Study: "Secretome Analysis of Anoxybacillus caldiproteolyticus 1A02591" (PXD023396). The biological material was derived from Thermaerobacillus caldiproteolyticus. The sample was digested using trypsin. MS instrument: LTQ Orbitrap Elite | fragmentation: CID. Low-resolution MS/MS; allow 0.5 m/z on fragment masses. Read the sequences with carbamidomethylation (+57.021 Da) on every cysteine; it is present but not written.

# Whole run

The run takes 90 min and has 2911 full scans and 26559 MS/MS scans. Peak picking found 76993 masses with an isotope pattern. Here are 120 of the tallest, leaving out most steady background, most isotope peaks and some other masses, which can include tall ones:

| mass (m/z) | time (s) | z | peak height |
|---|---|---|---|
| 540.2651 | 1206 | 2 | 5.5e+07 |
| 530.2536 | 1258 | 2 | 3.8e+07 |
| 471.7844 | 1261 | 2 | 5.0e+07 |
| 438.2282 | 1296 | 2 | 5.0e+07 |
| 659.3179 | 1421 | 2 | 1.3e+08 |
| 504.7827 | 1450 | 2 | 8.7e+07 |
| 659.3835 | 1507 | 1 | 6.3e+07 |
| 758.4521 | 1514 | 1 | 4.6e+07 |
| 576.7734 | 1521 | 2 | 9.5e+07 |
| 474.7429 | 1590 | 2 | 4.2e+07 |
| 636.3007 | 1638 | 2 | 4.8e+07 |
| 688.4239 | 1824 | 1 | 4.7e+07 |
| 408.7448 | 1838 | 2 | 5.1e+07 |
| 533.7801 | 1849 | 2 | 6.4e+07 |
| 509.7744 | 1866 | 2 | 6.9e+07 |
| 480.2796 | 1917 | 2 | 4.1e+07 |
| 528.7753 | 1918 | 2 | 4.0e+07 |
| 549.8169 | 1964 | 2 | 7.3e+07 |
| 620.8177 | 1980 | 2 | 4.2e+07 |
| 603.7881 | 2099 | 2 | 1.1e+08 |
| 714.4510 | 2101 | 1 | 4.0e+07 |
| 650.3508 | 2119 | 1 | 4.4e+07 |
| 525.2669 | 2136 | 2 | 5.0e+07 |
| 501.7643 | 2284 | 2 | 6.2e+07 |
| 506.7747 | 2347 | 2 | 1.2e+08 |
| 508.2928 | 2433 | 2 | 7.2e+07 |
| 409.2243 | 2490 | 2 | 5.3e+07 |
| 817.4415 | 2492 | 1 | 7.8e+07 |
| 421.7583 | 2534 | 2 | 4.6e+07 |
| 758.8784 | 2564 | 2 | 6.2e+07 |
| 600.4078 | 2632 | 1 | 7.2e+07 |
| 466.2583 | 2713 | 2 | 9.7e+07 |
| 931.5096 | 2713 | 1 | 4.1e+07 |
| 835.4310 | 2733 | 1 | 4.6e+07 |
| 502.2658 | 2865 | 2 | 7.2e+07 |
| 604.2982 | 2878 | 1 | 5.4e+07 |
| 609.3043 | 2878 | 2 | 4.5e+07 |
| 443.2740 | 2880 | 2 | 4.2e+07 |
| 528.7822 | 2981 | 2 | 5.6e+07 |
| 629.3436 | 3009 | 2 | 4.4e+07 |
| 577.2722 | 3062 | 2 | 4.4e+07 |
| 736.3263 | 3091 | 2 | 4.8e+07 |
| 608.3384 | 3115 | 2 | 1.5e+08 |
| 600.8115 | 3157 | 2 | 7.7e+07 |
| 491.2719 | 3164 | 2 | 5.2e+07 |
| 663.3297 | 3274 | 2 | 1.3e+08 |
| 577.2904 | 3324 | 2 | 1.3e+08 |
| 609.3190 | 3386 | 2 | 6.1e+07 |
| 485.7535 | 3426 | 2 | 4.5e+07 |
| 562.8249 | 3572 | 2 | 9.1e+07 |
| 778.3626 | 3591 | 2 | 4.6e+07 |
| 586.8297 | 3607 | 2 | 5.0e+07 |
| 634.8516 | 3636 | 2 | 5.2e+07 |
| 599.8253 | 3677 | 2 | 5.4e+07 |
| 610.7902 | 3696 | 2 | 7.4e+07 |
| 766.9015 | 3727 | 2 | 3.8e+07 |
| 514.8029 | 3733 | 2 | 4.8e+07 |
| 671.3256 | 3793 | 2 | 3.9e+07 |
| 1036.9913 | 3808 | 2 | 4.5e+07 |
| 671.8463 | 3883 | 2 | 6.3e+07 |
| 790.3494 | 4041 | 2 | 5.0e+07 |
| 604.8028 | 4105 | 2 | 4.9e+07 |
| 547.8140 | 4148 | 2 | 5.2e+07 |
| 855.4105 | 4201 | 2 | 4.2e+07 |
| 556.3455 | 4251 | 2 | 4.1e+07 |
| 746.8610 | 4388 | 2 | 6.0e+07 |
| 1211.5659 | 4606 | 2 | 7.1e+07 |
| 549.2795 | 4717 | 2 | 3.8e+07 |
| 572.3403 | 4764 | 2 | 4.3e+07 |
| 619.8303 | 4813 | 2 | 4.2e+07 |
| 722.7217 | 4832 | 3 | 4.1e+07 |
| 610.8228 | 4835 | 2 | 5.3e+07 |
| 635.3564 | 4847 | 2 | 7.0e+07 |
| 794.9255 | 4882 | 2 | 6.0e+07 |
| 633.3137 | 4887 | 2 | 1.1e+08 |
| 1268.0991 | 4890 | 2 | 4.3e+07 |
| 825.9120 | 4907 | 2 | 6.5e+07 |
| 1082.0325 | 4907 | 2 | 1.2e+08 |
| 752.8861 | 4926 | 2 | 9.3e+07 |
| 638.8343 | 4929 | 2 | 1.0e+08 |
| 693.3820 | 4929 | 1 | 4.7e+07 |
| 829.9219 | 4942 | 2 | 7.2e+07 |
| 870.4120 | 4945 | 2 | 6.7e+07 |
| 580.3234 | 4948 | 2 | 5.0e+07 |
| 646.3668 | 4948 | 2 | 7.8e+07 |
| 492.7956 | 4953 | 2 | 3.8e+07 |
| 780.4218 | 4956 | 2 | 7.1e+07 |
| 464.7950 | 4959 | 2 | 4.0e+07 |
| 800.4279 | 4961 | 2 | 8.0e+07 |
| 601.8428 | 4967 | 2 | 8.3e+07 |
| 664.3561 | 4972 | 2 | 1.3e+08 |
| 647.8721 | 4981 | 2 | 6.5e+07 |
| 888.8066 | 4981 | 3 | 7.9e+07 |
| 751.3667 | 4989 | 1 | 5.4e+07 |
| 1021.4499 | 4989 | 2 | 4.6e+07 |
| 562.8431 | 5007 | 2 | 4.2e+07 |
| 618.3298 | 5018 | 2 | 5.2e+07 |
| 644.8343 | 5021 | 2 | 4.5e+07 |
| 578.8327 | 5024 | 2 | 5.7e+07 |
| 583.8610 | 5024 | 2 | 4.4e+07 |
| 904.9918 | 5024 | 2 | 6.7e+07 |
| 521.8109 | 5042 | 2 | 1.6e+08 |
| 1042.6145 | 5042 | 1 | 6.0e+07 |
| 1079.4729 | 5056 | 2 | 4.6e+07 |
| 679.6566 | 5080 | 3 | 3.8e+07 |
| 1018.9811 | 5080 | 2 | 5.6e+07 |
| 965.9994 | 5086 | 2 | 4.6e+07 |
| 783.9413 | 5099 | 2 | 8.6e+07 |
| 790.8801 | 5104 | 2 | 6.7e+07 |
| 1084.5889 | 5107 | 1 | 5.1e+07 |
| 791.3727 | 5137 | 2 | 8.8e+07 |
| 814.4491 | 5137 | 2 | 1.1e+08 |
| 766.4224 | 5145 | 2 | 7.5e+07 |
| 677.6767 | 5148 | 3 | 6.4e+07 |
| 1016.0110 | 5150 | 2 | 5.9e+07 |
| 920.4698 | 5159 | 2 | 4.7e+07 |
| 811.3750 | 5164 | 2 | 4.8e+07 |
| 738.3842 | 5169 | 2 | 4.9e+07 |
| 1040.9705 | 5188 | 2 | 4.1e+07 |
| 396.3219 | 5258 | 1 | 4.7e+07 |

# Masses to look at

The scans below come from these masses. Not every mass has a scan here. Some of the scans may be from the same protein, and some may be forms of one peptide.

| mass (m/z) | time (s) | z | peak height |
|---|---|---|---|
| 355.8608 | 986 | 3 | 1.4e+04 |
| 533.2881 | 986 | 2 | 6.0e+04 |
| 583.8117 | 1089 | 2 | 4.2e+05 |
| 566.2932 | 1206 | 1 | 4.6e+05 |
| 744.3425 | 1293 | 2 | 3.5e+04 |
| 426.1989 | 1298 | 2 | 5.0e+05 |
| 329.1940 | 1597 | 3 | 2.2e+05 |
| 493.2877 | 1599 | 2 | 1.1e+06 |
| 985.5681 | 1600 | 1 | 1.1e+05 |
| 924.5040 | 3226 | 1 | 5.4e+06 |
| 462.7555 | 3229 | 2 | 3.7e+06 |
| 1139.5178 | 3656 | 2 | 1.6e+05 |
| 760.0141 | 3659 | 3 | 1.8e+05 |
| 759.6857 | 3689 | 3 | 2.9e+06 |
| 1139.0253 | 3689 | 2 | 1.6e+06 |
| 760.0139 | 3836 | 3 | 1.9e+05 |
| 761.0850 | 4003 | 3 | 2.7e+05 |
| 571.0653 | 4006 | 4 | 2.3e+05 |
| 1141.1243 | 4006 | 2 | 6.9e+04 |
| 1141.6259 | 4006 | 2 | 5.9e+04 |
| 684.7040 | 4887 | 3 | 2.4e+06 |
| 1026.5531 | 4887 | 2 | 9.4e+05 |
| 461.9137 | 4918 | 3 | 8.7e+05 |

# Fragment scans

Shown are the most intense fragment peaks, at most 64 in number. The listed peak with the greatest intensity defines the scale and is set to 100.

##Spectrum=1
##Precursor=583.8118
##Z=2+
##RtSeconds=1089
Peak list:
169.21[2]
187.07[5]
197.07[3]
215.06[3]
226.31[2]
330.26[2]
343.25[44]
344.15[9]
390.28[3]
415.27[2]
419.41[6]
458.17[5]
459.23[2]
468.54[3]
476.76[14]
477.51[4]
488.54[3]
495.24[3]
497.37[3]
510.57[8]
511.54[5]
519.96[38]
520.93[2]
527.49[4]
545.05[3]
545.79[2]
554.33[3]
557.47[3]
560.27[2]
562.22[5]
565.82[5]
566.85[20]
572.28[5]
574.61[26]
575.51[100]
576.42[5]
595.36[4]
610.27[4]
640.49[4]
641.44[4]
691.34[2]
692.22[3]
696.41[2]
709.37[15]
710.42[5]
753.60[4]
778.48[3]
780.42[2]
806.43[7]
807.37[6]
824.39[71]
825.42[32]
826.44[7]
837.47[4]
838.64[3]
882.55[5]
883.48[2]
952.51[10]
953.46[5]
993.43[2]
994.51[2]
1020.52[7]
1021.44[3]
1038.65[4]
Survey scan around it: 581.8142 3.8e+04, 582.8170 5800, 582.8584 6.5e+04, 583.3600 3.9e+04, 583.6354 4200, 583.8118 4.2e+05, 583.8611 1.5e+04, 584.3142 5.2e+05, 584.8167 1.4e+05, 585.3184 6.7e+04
Annotated peaks: 343.25 = y3, 595.36 = y5, 837.47 = y7, 952.51 = y8, 476.76 = y8^2, 215.06 = b2, 330.26 = b3, 572.28 = b5, 824.39 = b7, 1020.52 = b9, 197.07 = b2-H2O, 554.33 = b5-H2O, 806.43 = b7-H2O, 187.07 = a2, 709.37 = y6 or b6, 574.61 = parent-H2O^2, 825.42 = b7 13C, 953.46 = y8 13C, 1021.44 = b9 13C
Leading candidate: TLDKNHDPVK
Chance of being right: 0.99
Competing matches: -

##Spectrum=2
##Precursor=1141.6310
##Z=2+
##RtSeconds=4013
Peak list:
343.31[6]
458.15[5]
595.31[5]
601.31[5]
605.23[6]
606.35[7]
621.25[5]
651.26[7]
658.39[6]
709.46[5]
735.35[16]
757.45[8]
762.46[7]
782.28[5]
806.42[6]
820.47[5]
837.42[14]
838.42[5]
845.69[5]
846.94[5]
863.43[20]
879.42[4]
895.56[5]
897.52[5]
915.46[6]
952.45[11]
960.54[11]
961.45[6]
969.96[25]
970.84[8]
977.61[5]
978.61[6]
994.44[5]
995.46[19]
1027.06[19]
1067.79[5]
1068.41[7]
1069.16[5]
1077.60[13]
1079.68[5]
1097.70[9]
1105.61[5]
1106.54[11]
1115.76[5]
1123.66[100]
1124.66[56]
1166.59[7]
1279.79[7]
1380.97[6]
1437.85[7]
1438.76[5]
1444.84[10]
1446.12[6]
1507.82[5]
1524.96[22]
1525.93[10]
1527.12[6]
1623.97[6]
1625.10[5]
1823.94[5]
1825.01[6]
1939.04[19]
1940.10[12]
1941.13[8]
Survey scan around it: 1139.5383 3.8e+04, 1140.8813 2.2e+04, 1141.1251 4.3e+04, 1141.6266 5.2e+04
Annotated peaks: 343.31 = y3, 595.31 = y5, 709.46 = y6, 837.42 = y7, 952.45 = y8, 1166.59 = y10, 1279.79 = y11, 1380.97 = y12, 1437.85 = y13, 1524.96 = y14, 1623.97 = y15, 658.39 = b6, 757.45 = b7, 1115.76 = b11, 1444.84 = b14, 1939.04 = b18, 969.96 = b18^2, 820.47 = y7-NH3, 1507.82 = y14-NH3, 1097.70 = b11-H2O, 838.42 = y7 13C, 1438.76 = y13 13C, 1525.93 = y14 13C, 1625.10 = y15 13C, 1940.10 = b18 13C
Leading candidate: TKDLSLVSGTLTLDKNHDPVK via the M+1 peak
Chance of being right: 0.99
Competing matches: -

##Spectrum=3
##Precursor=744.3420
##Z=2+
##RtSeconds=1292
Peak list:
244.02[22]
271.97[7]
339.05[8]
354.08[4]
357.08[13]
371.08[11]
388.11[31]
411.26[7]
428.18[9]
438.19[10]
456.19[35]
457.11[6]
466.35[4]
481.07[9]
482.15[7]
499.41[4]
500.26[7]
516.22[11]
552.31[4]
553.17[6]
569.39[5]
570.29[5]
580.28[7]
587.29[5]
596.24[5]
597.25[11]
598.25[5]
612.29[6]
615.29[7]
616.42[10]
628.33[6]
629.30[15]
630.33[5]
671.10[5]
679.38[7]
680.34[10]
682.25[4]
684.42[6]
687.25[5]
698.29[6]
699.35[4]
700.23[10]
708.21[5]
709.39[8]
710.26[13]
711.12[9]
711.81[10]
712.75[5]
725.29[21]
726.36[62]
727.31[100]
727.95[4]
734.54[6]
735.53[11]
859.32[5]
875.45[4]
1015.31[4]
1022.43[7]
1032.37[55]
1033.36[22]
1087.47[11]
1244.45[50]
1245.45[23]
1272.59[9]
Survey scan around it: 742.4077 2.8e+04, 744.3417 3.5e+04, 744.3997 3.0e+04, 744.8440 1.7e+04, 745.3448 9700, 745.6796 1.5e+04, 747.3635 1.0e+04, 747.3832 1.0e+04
Annotated peaks: 244.02 = y2, 456.19 = y4, 859.32 = y8, 1022.43 = y9, 580.28 = y10^2, 629.30 = b5, 1032.37 = b9, 1244.45 = b11, 553.17 = y5-H2O, 612.29 = b5-NH3, 698.29 = b6-H2O, 1015.31 = b9-NH3, 438.19 = a4 or y4-H2O, 735.53 = parent-H2O^2, 457.11 = y4 13C, 630.33 = b5 13C, 1033.36 = b9 13C, 1245.45 = b11 13C
Leading candidate: ITNHYSSNDPDPK
Chance of being right: 0.99
Competing matches: -

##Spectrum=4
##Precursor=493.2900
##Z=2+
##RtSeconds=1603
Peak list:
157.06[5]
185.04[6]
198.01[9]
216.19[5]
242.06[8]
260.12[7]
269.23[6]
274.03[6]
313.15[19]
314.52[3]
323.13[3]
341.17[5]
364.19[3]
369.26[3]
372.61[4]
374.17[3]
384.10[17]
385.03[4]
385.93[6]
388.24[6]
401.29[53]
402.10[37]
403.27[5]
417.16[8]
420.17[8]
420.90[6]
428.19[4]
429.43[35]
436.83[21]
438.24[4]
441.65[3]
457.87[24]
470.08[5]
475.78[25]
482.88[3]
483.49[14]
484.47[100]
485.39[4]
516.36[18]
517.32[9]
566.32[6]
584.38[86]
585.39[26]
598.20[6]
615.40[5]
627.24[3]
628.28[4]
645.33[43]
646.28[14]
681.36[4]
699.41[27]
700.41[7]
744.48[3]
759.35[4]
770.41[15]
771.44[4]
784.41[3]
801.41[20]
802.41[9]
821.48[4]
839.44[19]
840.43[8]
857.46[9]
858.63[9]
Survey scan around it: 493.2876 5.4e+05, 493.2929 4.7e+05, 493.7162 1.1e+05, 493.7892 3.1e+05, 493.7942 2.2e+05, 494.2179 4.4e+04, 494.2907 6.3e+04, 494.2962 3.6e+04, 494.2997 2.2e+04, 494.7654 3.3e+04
Annotated peaks: 260.12 = y2, 388.24 = y3, 584.38 = y5, 699.41 = y6, 770.41 = y7, 857.46 = y8, 429.43 = y8^2, 457.87 = y9^2, 216.19 = b3, 598.20 = b7, 839.44 = b9, 242.06 = y2-H2O, 566.32 = y5-H2O, 681.36 = y6-H2O, 198.01 = b3-H2O, 269.23 = b4-H2O, 384.10 = b5-H2O, 821.48 = b9-H2O, 374.17 = a5, 484.47 = parent-H2O^2, 385.03 = b5-H2O 13C, 585.39 = y5 13C, 700.41 = y6 13C, 771.44 = y7 13C
Leading candidate: AGSADPVKIK
Chance of being right: 0.95
Competing matches: -

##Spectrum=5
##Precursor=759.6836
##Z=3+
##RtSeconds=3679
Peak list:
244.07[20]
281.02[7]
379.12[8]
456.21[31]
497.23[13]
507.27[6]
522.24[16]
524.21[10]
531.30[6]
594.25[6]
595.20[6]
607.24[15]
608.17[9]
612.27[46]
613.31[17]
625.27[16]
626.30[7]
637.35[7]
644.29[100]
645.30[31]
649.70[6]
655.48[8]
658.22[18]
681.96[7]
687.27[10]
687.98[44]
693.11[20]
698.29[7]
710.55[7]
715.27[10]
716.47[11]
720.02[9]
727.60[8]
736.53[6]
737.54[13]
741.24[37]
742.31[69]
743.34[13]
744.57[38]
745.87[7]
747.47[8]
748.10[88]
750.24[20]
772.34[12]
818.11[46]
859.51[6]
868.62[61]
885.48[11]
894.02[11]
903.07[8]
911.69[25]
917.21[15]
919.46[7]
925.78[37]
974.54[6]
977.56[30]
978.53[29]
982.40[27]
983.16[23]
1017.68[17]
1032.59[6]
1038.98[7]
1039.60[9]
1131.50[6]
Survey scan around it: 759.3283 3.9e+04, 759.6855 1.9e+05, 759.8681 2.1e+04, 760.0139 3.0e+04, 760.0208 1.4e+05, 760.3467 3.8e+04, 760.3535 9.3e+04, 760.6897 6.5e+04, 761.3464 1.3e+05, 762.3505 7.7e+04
Annotated peaks: 244.07 = y2, 456.21 = y4, 772.34 = y7, 637.35 = y11^2, 687.98 = y12^2, 744.57 = y13^2, 818.11 = y14^2, 868.62 = y15^2, 925.78 = y16^2, 982.40 = y17^2, 655.48 = y17^3, 1038.98 = y18^2, 693.11 = y18^3, 911.69 = b16^2, 1017.68 = b18^2, 524.21 = b5-H2O, 625.27 = b6-H2O, 885.48 = b8-H2O
Leading candidate: EALNNTFITNHYSSNDPDPK
Chance of being right: 0.99
Competing matches: -

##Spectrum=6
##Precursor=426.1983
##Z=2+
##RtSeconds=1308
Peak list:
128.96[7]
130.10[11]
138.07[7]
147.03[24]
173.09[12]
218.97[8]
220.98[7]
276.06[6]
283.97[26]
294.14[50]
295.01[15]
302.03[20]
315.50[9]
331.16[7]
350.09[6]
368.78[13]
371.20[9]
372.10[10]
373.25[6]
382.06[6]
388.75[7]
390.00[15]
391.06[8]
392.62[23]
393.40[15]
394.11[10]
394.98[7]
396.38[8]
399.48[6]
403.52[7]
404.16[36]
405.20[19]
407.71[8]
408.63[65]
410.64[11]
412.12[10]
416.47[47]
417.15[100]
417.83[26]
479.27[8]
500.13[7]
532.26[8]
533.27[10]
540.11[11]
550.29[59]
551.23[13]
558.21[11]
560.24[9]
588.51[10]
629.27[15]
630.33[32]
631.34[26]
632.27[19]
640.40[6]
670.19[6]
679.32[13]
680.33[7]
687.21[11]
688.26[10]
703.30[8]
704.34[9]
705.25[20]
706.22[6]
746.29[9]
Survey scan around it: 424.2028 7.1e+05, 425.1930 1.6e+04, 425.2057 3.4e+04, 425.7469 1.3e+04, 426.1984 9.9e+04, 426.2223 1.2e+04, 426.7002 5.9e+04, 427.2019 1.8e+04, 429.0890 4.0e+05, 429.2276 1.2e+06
Annotated peaks: 147.03 = y1, 294.14 = y2, 550.29 = y4, 679.32 = y5, 368.78 = y6^2, 173.09 = b2, 302.03 = b3, 558.21 = b5, 705.25 = b6, 130.10 = y1-NH3, 404.16 = y3-H2O, 532.26 = y4-H2O, 533.27 = y4-NH3, 283.97 = b3-H2O, 412.12 = b4-H2O, 540.11 = b5-H2O, 687.21 = b6-H2O, 417.15 = parent-H2O^2, 551.23 = y4 13C, 680.33 = y5 13C, 706.22 = b6 13C
Leading candidate: DGEQQFK
Chance of being right: 0.75
Competing matches: other (0.25)

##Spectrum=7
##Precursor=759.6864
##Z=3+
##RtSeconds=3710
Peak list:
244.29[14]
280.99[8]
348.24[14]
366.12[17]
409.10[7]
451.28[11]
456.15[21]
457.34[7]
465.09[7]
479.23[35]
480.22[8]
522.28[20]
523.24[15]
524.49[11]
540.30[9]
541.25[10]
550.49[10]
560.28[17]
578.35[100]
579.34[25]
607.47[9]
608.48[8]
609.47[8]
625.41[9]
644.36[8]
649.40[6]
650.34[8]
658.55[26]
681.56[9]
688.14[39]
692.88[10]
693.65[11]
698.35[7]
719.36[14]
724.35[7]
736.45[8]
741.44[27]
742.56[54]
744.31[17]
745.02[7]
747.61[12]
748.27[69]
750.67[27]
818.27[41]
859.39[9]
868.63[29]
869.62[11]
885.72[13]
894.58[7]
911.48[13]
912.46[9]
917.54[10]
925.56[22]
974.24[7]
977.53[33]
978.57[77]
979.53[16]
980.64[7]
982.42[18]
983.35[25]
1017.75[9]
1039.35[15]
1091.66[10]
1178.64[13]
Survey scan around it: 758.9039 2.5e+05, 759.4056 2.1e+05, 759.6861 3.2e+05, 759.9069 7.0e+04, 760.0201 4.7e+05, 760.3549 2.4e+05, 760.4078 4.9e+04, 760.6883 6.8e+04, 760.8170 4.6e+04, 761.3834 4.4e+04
Same precursor as scan 5. Recurring here: scan 5's y2, y4, y12^2, y14^2, y15^2, y16^2, y17^2 and y18^2.
Annotated peaks: 244.29 = y2, 456.15 = y4, 859.39 = y8, 688.14 = y12^2, 818.27 = y14^2, 868.63 = y15^2, 925.56 = y16^2, 982.42 = y17^2, 1039.35 = y18^2, 911.48 = b16^2, 1017.75 = b18^2, 744.31 = y13^2 or b13-H2O^2, 457.34 = y4 13C
Leading candidate: EALNNTFITNHYSSNDPDPK
Chance of being right: 0.99
Competing matches: -

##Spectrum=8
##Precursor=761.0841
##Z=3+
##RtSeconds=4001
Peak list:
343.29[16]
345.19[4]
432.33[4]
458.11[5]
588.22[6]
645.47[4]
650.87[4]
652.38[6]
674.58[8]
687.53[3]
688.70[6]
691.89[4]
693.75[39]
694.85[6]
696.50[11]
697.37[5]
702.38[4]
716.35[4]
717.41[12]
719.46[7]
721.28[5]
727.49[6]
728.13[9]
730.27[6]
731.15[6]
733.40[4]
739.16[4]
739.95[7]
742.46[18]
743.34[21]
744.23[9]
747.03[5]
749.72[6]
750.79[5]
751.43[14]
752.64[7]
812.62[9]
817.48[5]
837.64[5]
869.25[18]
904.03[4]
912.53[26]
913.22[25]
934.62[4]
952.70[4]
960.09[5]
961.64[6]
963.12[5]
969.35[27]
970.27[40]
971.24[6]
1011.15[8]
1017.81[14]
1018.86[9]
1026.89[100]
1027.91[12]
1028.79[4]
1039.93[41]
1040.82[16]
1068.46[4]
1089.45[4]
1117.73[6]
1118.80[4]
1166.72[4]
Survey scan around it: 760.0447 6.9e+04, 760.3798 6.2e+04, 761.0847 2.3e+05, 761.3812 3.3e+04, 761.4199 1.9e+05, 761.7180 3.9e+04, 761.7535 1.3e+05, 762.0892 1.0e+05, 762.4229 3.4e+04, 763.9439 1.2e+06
Annotated peaks: 343.29 = y3, 837.64 = y7, 1166.72 = y10, 719.46 = y13^2, 812.62 = y15^2, 869.25 = y16^2, 969.35 = y18^2, 1026.89 = y19^2, 345.19 = b3, 970.27 = b18^2, 912.53 = y17^2 or b17^2
Leading candidate: TKDLSLVSGTLTLDKNHDPVK
Chance of being right: 0.99
Competing matches: -

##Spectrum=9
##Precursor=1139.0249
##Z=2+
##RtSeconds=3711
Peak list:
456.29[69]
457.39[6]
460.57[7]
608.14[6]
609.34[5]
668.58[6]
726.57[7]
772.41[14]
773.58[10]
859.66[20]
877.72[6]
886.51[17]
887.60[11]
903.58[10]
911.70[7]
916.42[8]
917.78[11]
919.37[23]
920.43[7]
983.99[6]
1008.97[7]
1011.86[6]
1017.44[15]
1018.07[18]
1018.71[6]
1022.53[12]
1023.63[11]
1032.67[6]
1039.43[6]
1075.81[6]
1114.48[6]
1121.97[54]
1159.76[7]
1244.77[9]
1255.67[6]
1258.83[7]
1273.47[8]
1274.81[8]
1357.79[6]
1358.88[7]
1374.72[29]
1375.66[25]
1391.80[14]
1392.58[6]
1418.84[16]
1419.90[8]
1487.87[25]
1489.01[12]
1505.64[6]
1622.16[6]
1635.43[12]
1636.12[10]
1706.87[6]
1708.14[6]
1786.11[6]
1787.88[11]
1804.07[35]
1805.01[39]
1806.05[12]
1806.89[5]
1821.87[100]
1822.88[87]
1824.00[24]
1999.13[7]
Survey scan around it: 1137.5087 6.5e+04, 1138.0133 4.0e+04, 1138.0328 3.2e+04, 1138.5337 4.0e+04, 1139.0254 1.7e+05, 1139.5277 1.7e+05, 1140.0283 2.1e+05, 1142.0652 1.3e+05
Compared with scan 3, the neutral mass is about 789.37 Da heavier. Shared peaks include scan 3's y4 and y9. Moved by the same mass: scan 3's b5 to 1418.84 (b12 here), b9 to 1821.87 (b16 here).
Annotated peaks: 456.29 = y4, 1022.53 = y9, 1374.72 = y12, 1487.87 = y13, 903.58 = b8, 1418.84 = b12, 1706.87 = b15, 1821.87 = b16, 911.70 = b16^2, 1357.79 = y12-NH3, 916.42 = y16-H2O^2, 886.51 = b8-NH3, 772.41 = y7 or b7-H2O, 859.66 = y15-H2O^2 or y8, 457.39 = y4 13C, 887.60 = b8-NH3 13C, 1375.66 = y12 13C, 1419.90 = b12 13C, 1489.01 = y13 13C, 1822.88 = b16 13C
Leading candidate: EALNNTFITNHYSSNDPDPK
Chance of being right: 0.99
Competing matches: -

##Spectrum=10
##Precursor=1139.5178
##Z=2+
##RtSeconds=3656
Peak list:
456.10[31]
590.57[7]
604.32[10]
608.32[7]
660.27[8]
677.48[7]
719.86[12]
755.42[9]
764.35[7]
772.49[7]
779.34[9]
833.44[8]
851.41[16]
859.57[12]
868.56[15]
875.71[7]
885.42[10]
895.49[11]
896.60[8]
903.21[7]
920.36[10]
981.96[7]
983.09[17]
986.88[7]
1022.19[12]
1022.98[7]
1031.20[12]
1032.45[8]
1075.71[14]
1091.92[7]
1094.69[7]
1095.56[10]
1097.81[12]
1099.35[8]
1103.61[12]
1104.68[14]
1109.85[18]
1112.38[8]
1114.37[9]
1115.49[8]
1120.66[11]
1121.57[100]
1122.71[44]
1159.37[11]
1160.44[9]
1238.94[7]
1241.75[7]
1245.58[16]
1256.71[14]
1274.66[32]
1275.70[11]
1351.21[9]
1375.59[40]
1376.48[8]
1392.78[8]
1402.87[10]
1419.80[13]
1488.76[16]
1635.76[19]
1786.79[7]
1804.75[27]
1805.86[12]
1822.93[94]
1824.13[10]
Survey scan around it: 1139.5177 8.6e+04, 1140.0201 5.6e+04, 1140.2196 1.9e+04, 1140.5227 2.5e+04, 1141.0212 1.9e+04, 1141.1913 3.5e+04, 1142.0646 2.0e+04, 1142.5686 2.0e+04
Compared with scan 3, this peptide measures about 790.35 Da heavier. Shared peaks include scan 3's y4 and y8. Moved by the same mass: that scan's b5 to 1419.80 (b12 here), b9 to 1822.93 (b16 here).
Annotated peaks: 456.10 = y4, 859.57 = y8, 1159.37 = y10, 1274.66 = y11, 1375.59 = y12, 1488.76 = y13, 1635.76 = y14, 983.09 = y17^2, 1256.71 = b11, 1419.80 = b12, 1822.93 = b16, 755.42 = y7-NH3, 885.42 = b8-H2O, 1402.87 = b12-NH3, 1804.75 = b16-H2O, 875.71 = a8, 1160.44 = y10 13C, 1275.70 = y11 13C, 1376.48 = y12 13C, 1824.13 = b16 13C
Leading candidate: EALNNTFITN[+0.9840]HYSSNDPDPK
Chance of being right: 0.95
Competing matches: -

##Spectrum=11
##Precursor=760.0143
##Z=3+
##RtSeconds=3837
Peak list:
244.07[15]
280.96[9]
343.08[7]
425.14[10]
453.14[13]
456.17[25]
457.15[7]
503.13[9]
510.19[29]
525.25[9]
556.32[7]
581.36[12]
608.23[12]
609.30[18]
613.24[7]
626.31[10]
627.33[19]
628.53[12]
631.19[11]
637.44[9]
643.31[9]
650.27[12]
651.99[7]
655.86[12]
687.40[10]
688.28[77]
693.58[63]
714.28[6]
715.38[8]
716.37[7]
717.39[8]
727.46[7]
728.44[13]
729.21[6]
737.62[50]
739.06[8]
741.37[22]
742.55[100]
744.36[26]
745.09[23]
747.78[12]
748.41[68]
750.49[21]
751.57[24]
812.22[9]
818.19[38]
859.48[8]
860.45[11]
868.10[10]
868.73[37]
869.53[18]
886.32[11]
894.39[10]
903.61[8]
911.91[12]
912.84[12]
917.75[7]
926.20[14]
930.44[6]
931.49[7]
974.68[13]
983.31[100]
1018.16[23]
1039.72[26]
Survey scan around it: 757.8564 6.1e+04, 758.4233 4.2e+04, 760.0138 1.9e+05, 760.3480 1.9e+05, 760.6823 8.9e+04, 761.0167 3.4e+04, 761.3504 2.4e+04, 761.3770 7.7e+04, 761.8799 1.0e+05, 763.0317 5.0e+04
Annotated peaks: 244.07 = y2, 456.17 = y4, 860.45 = y8, 688.28 = y12^2, 818.19 = y14^2, 868.73 = y15^2, 926.20 = y16^2, 983.31 = y17^2, 655.86 = y17^3, 1039.72 = y18^2, 693.58 = y18^3, 643.31 = b6, 911.91 = b16^2, 1018.16 = b18^2, 525.25 = b5-NH3, 626.31 = b6-NH3, 457.15 = y4 13C
Leading candidate: EALNNTFITNHYSSN[+0.9840]DPDPK
Chance of being right: 0.50
Competing matches: EALNNTFITN[+0.9840]HYSSNDPDPK (0.35); other (0.15)

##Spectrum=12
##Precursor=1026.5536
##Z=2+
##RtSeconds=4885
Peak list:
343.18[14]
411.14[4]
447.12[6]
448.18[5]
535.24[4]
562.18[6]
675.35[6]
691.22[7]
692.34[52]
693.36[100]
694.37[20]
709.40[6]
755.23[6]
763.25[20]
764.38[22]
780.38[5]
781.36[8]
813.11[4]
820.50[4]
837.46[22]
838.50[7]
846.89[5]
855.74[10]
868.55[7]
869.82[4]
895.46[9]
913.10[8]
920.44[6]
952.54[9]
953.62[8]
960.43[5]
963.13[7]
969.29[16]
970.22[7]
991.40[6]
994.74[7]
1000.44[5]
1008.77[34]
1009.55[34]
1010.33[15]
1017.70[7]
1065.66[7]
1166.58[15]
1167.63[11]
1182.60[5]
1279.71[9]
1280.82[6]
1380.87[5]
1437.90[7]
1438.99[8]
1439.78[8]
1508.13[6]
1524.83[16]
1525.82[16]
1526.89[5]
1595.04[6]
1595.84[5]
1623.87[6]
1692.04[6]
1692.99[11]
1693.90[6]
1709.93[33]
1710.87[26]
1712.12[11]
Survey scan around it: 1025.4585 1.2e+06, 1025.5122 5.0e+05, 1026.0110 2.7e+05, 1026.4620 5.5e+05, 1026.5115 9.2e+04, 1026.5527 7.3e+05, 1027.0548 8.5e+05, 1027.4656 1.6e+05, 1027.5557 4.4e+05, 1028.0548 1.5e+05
Compared with scan 8, this peptide measures about 229.14 Da lighter. Recurring here: that scan's y3, y7, y10 and y18^2. Moved by the same mass, divided by the ion's charge: that scan's b18^2 to 855.74 (b16^2 here).
Annotated peaks: 343.18 = y3, 709.40 = y6, 837.46 = y7, 952.54 = y8, 1065.66 = y9, 1166.58 = y10, 1279.71 = y11, 1380.87 = y12, 1437.90 = y13, 1524.83 = y14, 763.25 = y14^2, 1623.87 = y15, 969.29 = y18^2, 1709.93 = b16, 855.74 = b16^2, 692.34 = y6-NH3, 820.50 = y7-NH3, 411.14 = b4-H2O, 868.55 = b9-H2O, 1692.99 = b16-NH3, 1017.70 = parent-H2O^2, 838.50 = y7 13C, 1167.63 = y10 13C, 1280.82 = y11 13C, 1438.99 = y13 13C, 1525.82 = y14 13C, 1693.90 = b16-NH3 13C, 1710.87 = b16 13C
Leading candidate: DLSLVSGTLTLDKNHDPVK
Chance of being right: 0.98
Competing matches: -

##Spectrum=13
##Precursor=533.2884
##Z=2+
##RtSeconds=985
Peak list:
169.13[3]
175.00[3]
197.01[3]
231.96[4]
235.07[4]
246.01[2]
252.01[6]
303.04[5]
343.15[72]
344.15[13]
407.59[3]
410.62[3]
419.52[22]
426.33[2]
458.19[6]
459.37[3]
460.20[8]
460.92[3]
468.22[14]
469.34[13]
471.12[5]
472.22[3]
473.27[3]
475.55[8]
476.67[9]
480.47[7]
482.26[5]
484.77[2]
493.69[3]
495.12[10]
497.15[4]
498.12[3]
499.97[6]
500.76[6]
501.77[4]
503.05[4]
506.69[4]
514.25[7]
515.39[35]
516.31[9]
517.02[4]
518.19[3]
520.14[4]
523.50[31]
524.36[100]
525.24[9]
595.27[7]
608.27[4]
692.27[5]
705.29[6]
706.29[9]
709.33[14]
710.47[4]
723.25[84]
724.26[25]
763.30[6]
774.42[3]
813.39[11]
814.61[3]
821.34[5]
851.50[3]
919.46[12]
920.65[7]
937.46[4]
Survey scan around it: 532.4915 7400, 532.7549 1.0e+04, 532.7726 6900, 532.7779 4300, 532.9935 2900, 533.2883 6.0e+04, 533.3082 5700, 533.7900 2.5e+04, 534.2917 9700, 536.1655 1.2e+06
Relative to scan 1, this peptide measures about 101.05 Da lighter. Shared peaks include scan 1's y3, y5 and y8^2. Moved by the same mass: scan 1's b5 to 471.12 (b4 here), b7 to 723.25 (b6 here), b9 to 919.46 (b8 here).
Annotated peaks: 343.15 = y3, 458.19 = y4, 595.27 = y5, 709.33 = y6, 419.52 = y7^2, 476.67 = y8^2, 471.12 = b4, 608.27 = b5, 723.25 = b6, 919.46 = b8, 460.20 = b8^2, 692.27 = y6-NH3, 705.29 = b6-H2O, 706.29 = b6-NH3, 524.36 = parent-H2O^2, 710.47 = y6 13C, 724.26 = b6 13C, 920.65 = b8 13C
Leading candidate: LDKNHDPVK
Chance of being right: 0.99
Competing matches: -

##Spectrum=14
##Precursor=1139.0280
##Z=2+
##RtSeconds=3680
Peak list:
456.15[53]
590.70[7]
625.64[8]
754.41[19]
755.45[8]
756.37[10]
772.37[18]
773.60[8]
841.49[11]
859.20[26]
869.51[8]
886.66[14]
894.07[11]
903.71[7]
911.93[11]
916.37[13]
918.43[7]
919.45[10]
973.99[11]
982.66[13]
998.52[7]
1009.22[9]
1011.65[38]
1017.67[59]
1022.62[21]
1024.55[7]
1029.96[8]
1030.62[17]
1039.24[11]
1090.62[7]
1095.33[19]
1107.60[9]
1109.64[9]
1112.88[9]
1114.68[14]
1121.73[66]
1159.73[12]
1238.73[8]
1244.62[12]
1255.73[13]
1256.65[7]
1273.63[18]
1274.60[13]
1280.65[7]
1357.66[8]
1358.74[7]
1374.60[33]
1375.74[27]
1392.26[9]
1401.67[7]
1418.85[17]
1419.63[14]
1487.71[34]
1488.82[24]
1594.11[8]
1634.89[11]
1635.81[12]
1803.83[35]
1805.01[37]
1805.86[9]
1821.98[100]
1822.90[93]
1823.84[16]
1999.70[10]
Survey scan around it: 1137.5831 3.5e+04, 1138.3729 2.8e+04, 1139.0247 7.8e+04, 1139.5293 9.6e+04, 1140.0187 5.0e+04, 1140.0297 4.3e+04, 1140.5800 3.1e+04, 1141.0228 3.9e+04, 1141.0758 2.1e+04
The same neutral mass as scan 7, in a different charge state. The peaks in common include that scan's b18^2, y4, y8, y17^2 and y18^2.
Annotated peaks: 456.15 = y4, 859.20 = y8, 1022.62 = y9, 1159.73 = y10, 1273.63 = y11, 1374.60 = y12, 1487.71 = y13, 1634.89 = y14, 982.66 = y17^2, 1039.24 = y18^2, 903.71 = b8, 1255.73 = b11, 1418.85 = b12, 1821.98 = b16, 1017.67 = b18^2, 754.41 = y7-H2O, 841.49 = y8-H2O, 1357.66 = y12-NH3, 1029.96 = y18-H2O^2, 886.66 = b8-NH3, 1238.73 = b11-NH3, 1401.67 = b12-NH3, 1803.83 = b16-H2O, 1090.62 = a10, 772.37 = y7 or b7-H2O, 755.45 = y7-H2O 13C, 1274.60 = y11 13C, 1358.74 = y12-NH3 13C, 1375.74 = y12 13C, 1635.81 = y14 13C, 1805.01 = b16-H2O 13C, 1822.90 = b16 13C
Leading candidate: EALNNTFITNHYSSNDPDPK
Chance of being right: 0.99
Competing matches: -

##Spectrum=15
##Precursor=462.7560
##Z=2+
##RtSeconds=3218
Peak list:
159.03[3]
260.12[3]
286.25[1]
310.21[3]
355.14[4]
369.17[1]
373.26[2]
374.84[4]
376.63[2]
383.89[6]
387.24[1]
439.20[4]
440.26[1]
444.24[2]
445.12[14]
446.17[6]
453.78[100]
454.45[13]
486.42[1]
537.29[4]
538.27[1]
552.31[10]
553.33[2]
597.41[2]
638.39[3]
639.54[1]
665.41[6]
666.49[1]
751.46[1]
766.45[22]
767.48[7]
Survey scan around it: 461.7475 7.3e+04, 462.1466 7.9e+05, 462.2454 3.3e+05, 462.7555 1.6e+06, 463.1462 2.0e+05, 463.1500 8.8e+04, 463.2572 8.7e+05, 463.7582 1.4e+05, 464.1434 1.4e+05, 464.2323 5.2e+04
Annotated peaks: 310.21 = y2, 439.20 = y3, 552.31 = y4, 665.41 = y5, 766.45 = y6, 383.89 = y6^2, 159.03 = b2, 260.12 = b3, 373.26 = b4, 374.84 = y6-H2O^2, 355.14 = b4-H2O, 453.78 = parent-H2O^2, 440.26 = y3 13C, 553.33 = y4 13C, 666.49 = y5 13C, 767.48 = y6 13C
Leading candidate: SATILEYK
Chance of being right: 0.99
Competing matches: -

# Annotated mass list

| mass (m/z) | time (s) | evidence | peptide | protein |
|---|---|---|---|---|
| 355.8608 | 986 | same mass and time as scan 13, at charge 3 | LDKNHDPVK | Branched-chain amino acid transport system substrate-binding protein (A0A7V9Z872) |
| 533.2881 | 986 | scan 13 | LDKNHDPVK | Branched-chain amino acid transport system substrate-binding protein (A0A7V9Z872) |
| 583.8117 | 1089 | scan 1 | TLDKNHDPVK | Branched-chain amino acid transport system substrate-binding protein (A0A7V9Z872) |
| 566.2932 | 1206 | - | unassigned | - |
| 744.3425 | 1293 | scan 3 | ITNHYSSNDPDPK | Branched-chain amino acid transport system substrate-binding protein (A0A7V9Z872) |
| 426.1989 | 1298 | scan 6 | DGEQQFK (uncertain) | Branched-chain amino acid transport system substrate-binding protein (A0A7V9Z872), if the peptide is right |
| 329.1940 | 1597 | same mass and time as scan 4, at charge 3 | AGSADPVKIK | Branched-chain amino acid transport system substrate-binding protein (A0A7V9Z872) |
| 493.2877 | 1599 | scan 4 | AGSADPVKIK | Branched-chain amino acid transport system substrate-binding protein (A0A7V9Z872) |
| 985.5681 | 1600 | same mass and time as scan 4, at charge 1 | AGSADPVKIK | Branched-chain amino acid transport system substrate-binding protein (A0A7V9Z872) |
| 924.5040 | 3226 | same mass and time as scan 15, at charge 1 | SATILEYK | Branched-chain amino acid transport system substrate-binding protein (A0A7V9Z872) |
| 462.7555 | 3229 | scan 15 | SATILEYK | Branched-chain amino acid transport system substrate-binding protein (A0A7V9Z872) |
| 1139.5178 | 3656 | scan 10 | EALNNTFITN[+0.9840]HYSSNDPDPK | Branched-chain amino acid transport system substrate-binding protein (A0A7V9Z872) |
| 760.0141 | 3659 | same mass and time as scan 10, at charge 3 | EALNNTFITN[+0.9840]HYSSNDPDPK | Branched-chain amino acid transport system substrate-binding protein (A0A7V9Z872) |
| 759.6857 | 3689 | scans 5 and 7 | EALNNTFITNHYSSNDPDPK | Branched-chain amino acid transport system substrate-binding protein (A0A7V9Z872) |
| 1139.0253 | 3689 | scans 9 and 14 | EALNNTFITNHYSSNDPDPK | Branched-chain amino acid transport system substrate-binding protein (A0A7V9Z872) |
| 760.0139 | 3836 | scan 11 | EALNNTFITNHYSSN[+0.9840]DPDPK (site uncertain) | Branched-chain amino acid transport system substrate-binding protein (A0A7V9Z872) |
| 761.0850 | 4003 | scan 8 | TKDLSLVSGTLTLDKNHDPVK | Branched-chain amino acid transport system substrate-binding protein (A0A7V9Z872) |
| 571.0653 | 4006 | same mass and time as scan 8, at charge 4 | TKDLSLVSGTLTLDKNHDPVK | Branched-chain amino acid transport system substrate-binding protein (A0A7V9Z872) |
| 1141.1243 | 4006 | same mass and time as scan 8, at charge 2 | TKDLSLVSGTLTLDKNHDPVK | Branched-chain amino acid transport system substrate-binding protein (A0A7V9Z872) |
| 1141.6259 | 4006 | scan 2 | TKDLSLVSGTLTLDKNHDPVK via the M+1 peak | Branched-chain amino acid transport system substrate-binding protein (A0A7V9Z872) |
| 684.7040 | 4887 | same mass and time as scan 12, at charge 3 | DLSLVSGTLTLDKNHDPVK | Branched-chain amino acid transport system substrate-binding protein (A0A7V9Z872) |
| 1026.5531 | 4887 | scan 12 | DLSLVSGTLTLDKNHDPVK | Branched-chain amino acid transport system substrate-binding protein (A0A7V9Z872) |
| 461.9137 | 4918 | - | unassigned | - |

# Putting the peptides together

- Scans 1, 2, 3, 4, 5, 7, 8, 9, 10, 11, 12, 13, 14 and 15: 8 peptides of Branched-chain amino acid transport system substrate-binding protein (HNR31_002564, A0A7V9Z872, Thermaerobacillus caldiproteolyticus). These scans cover residues 286-305, 342-351 and 357-385 of its 397 residues. Scan 6 may belong here too.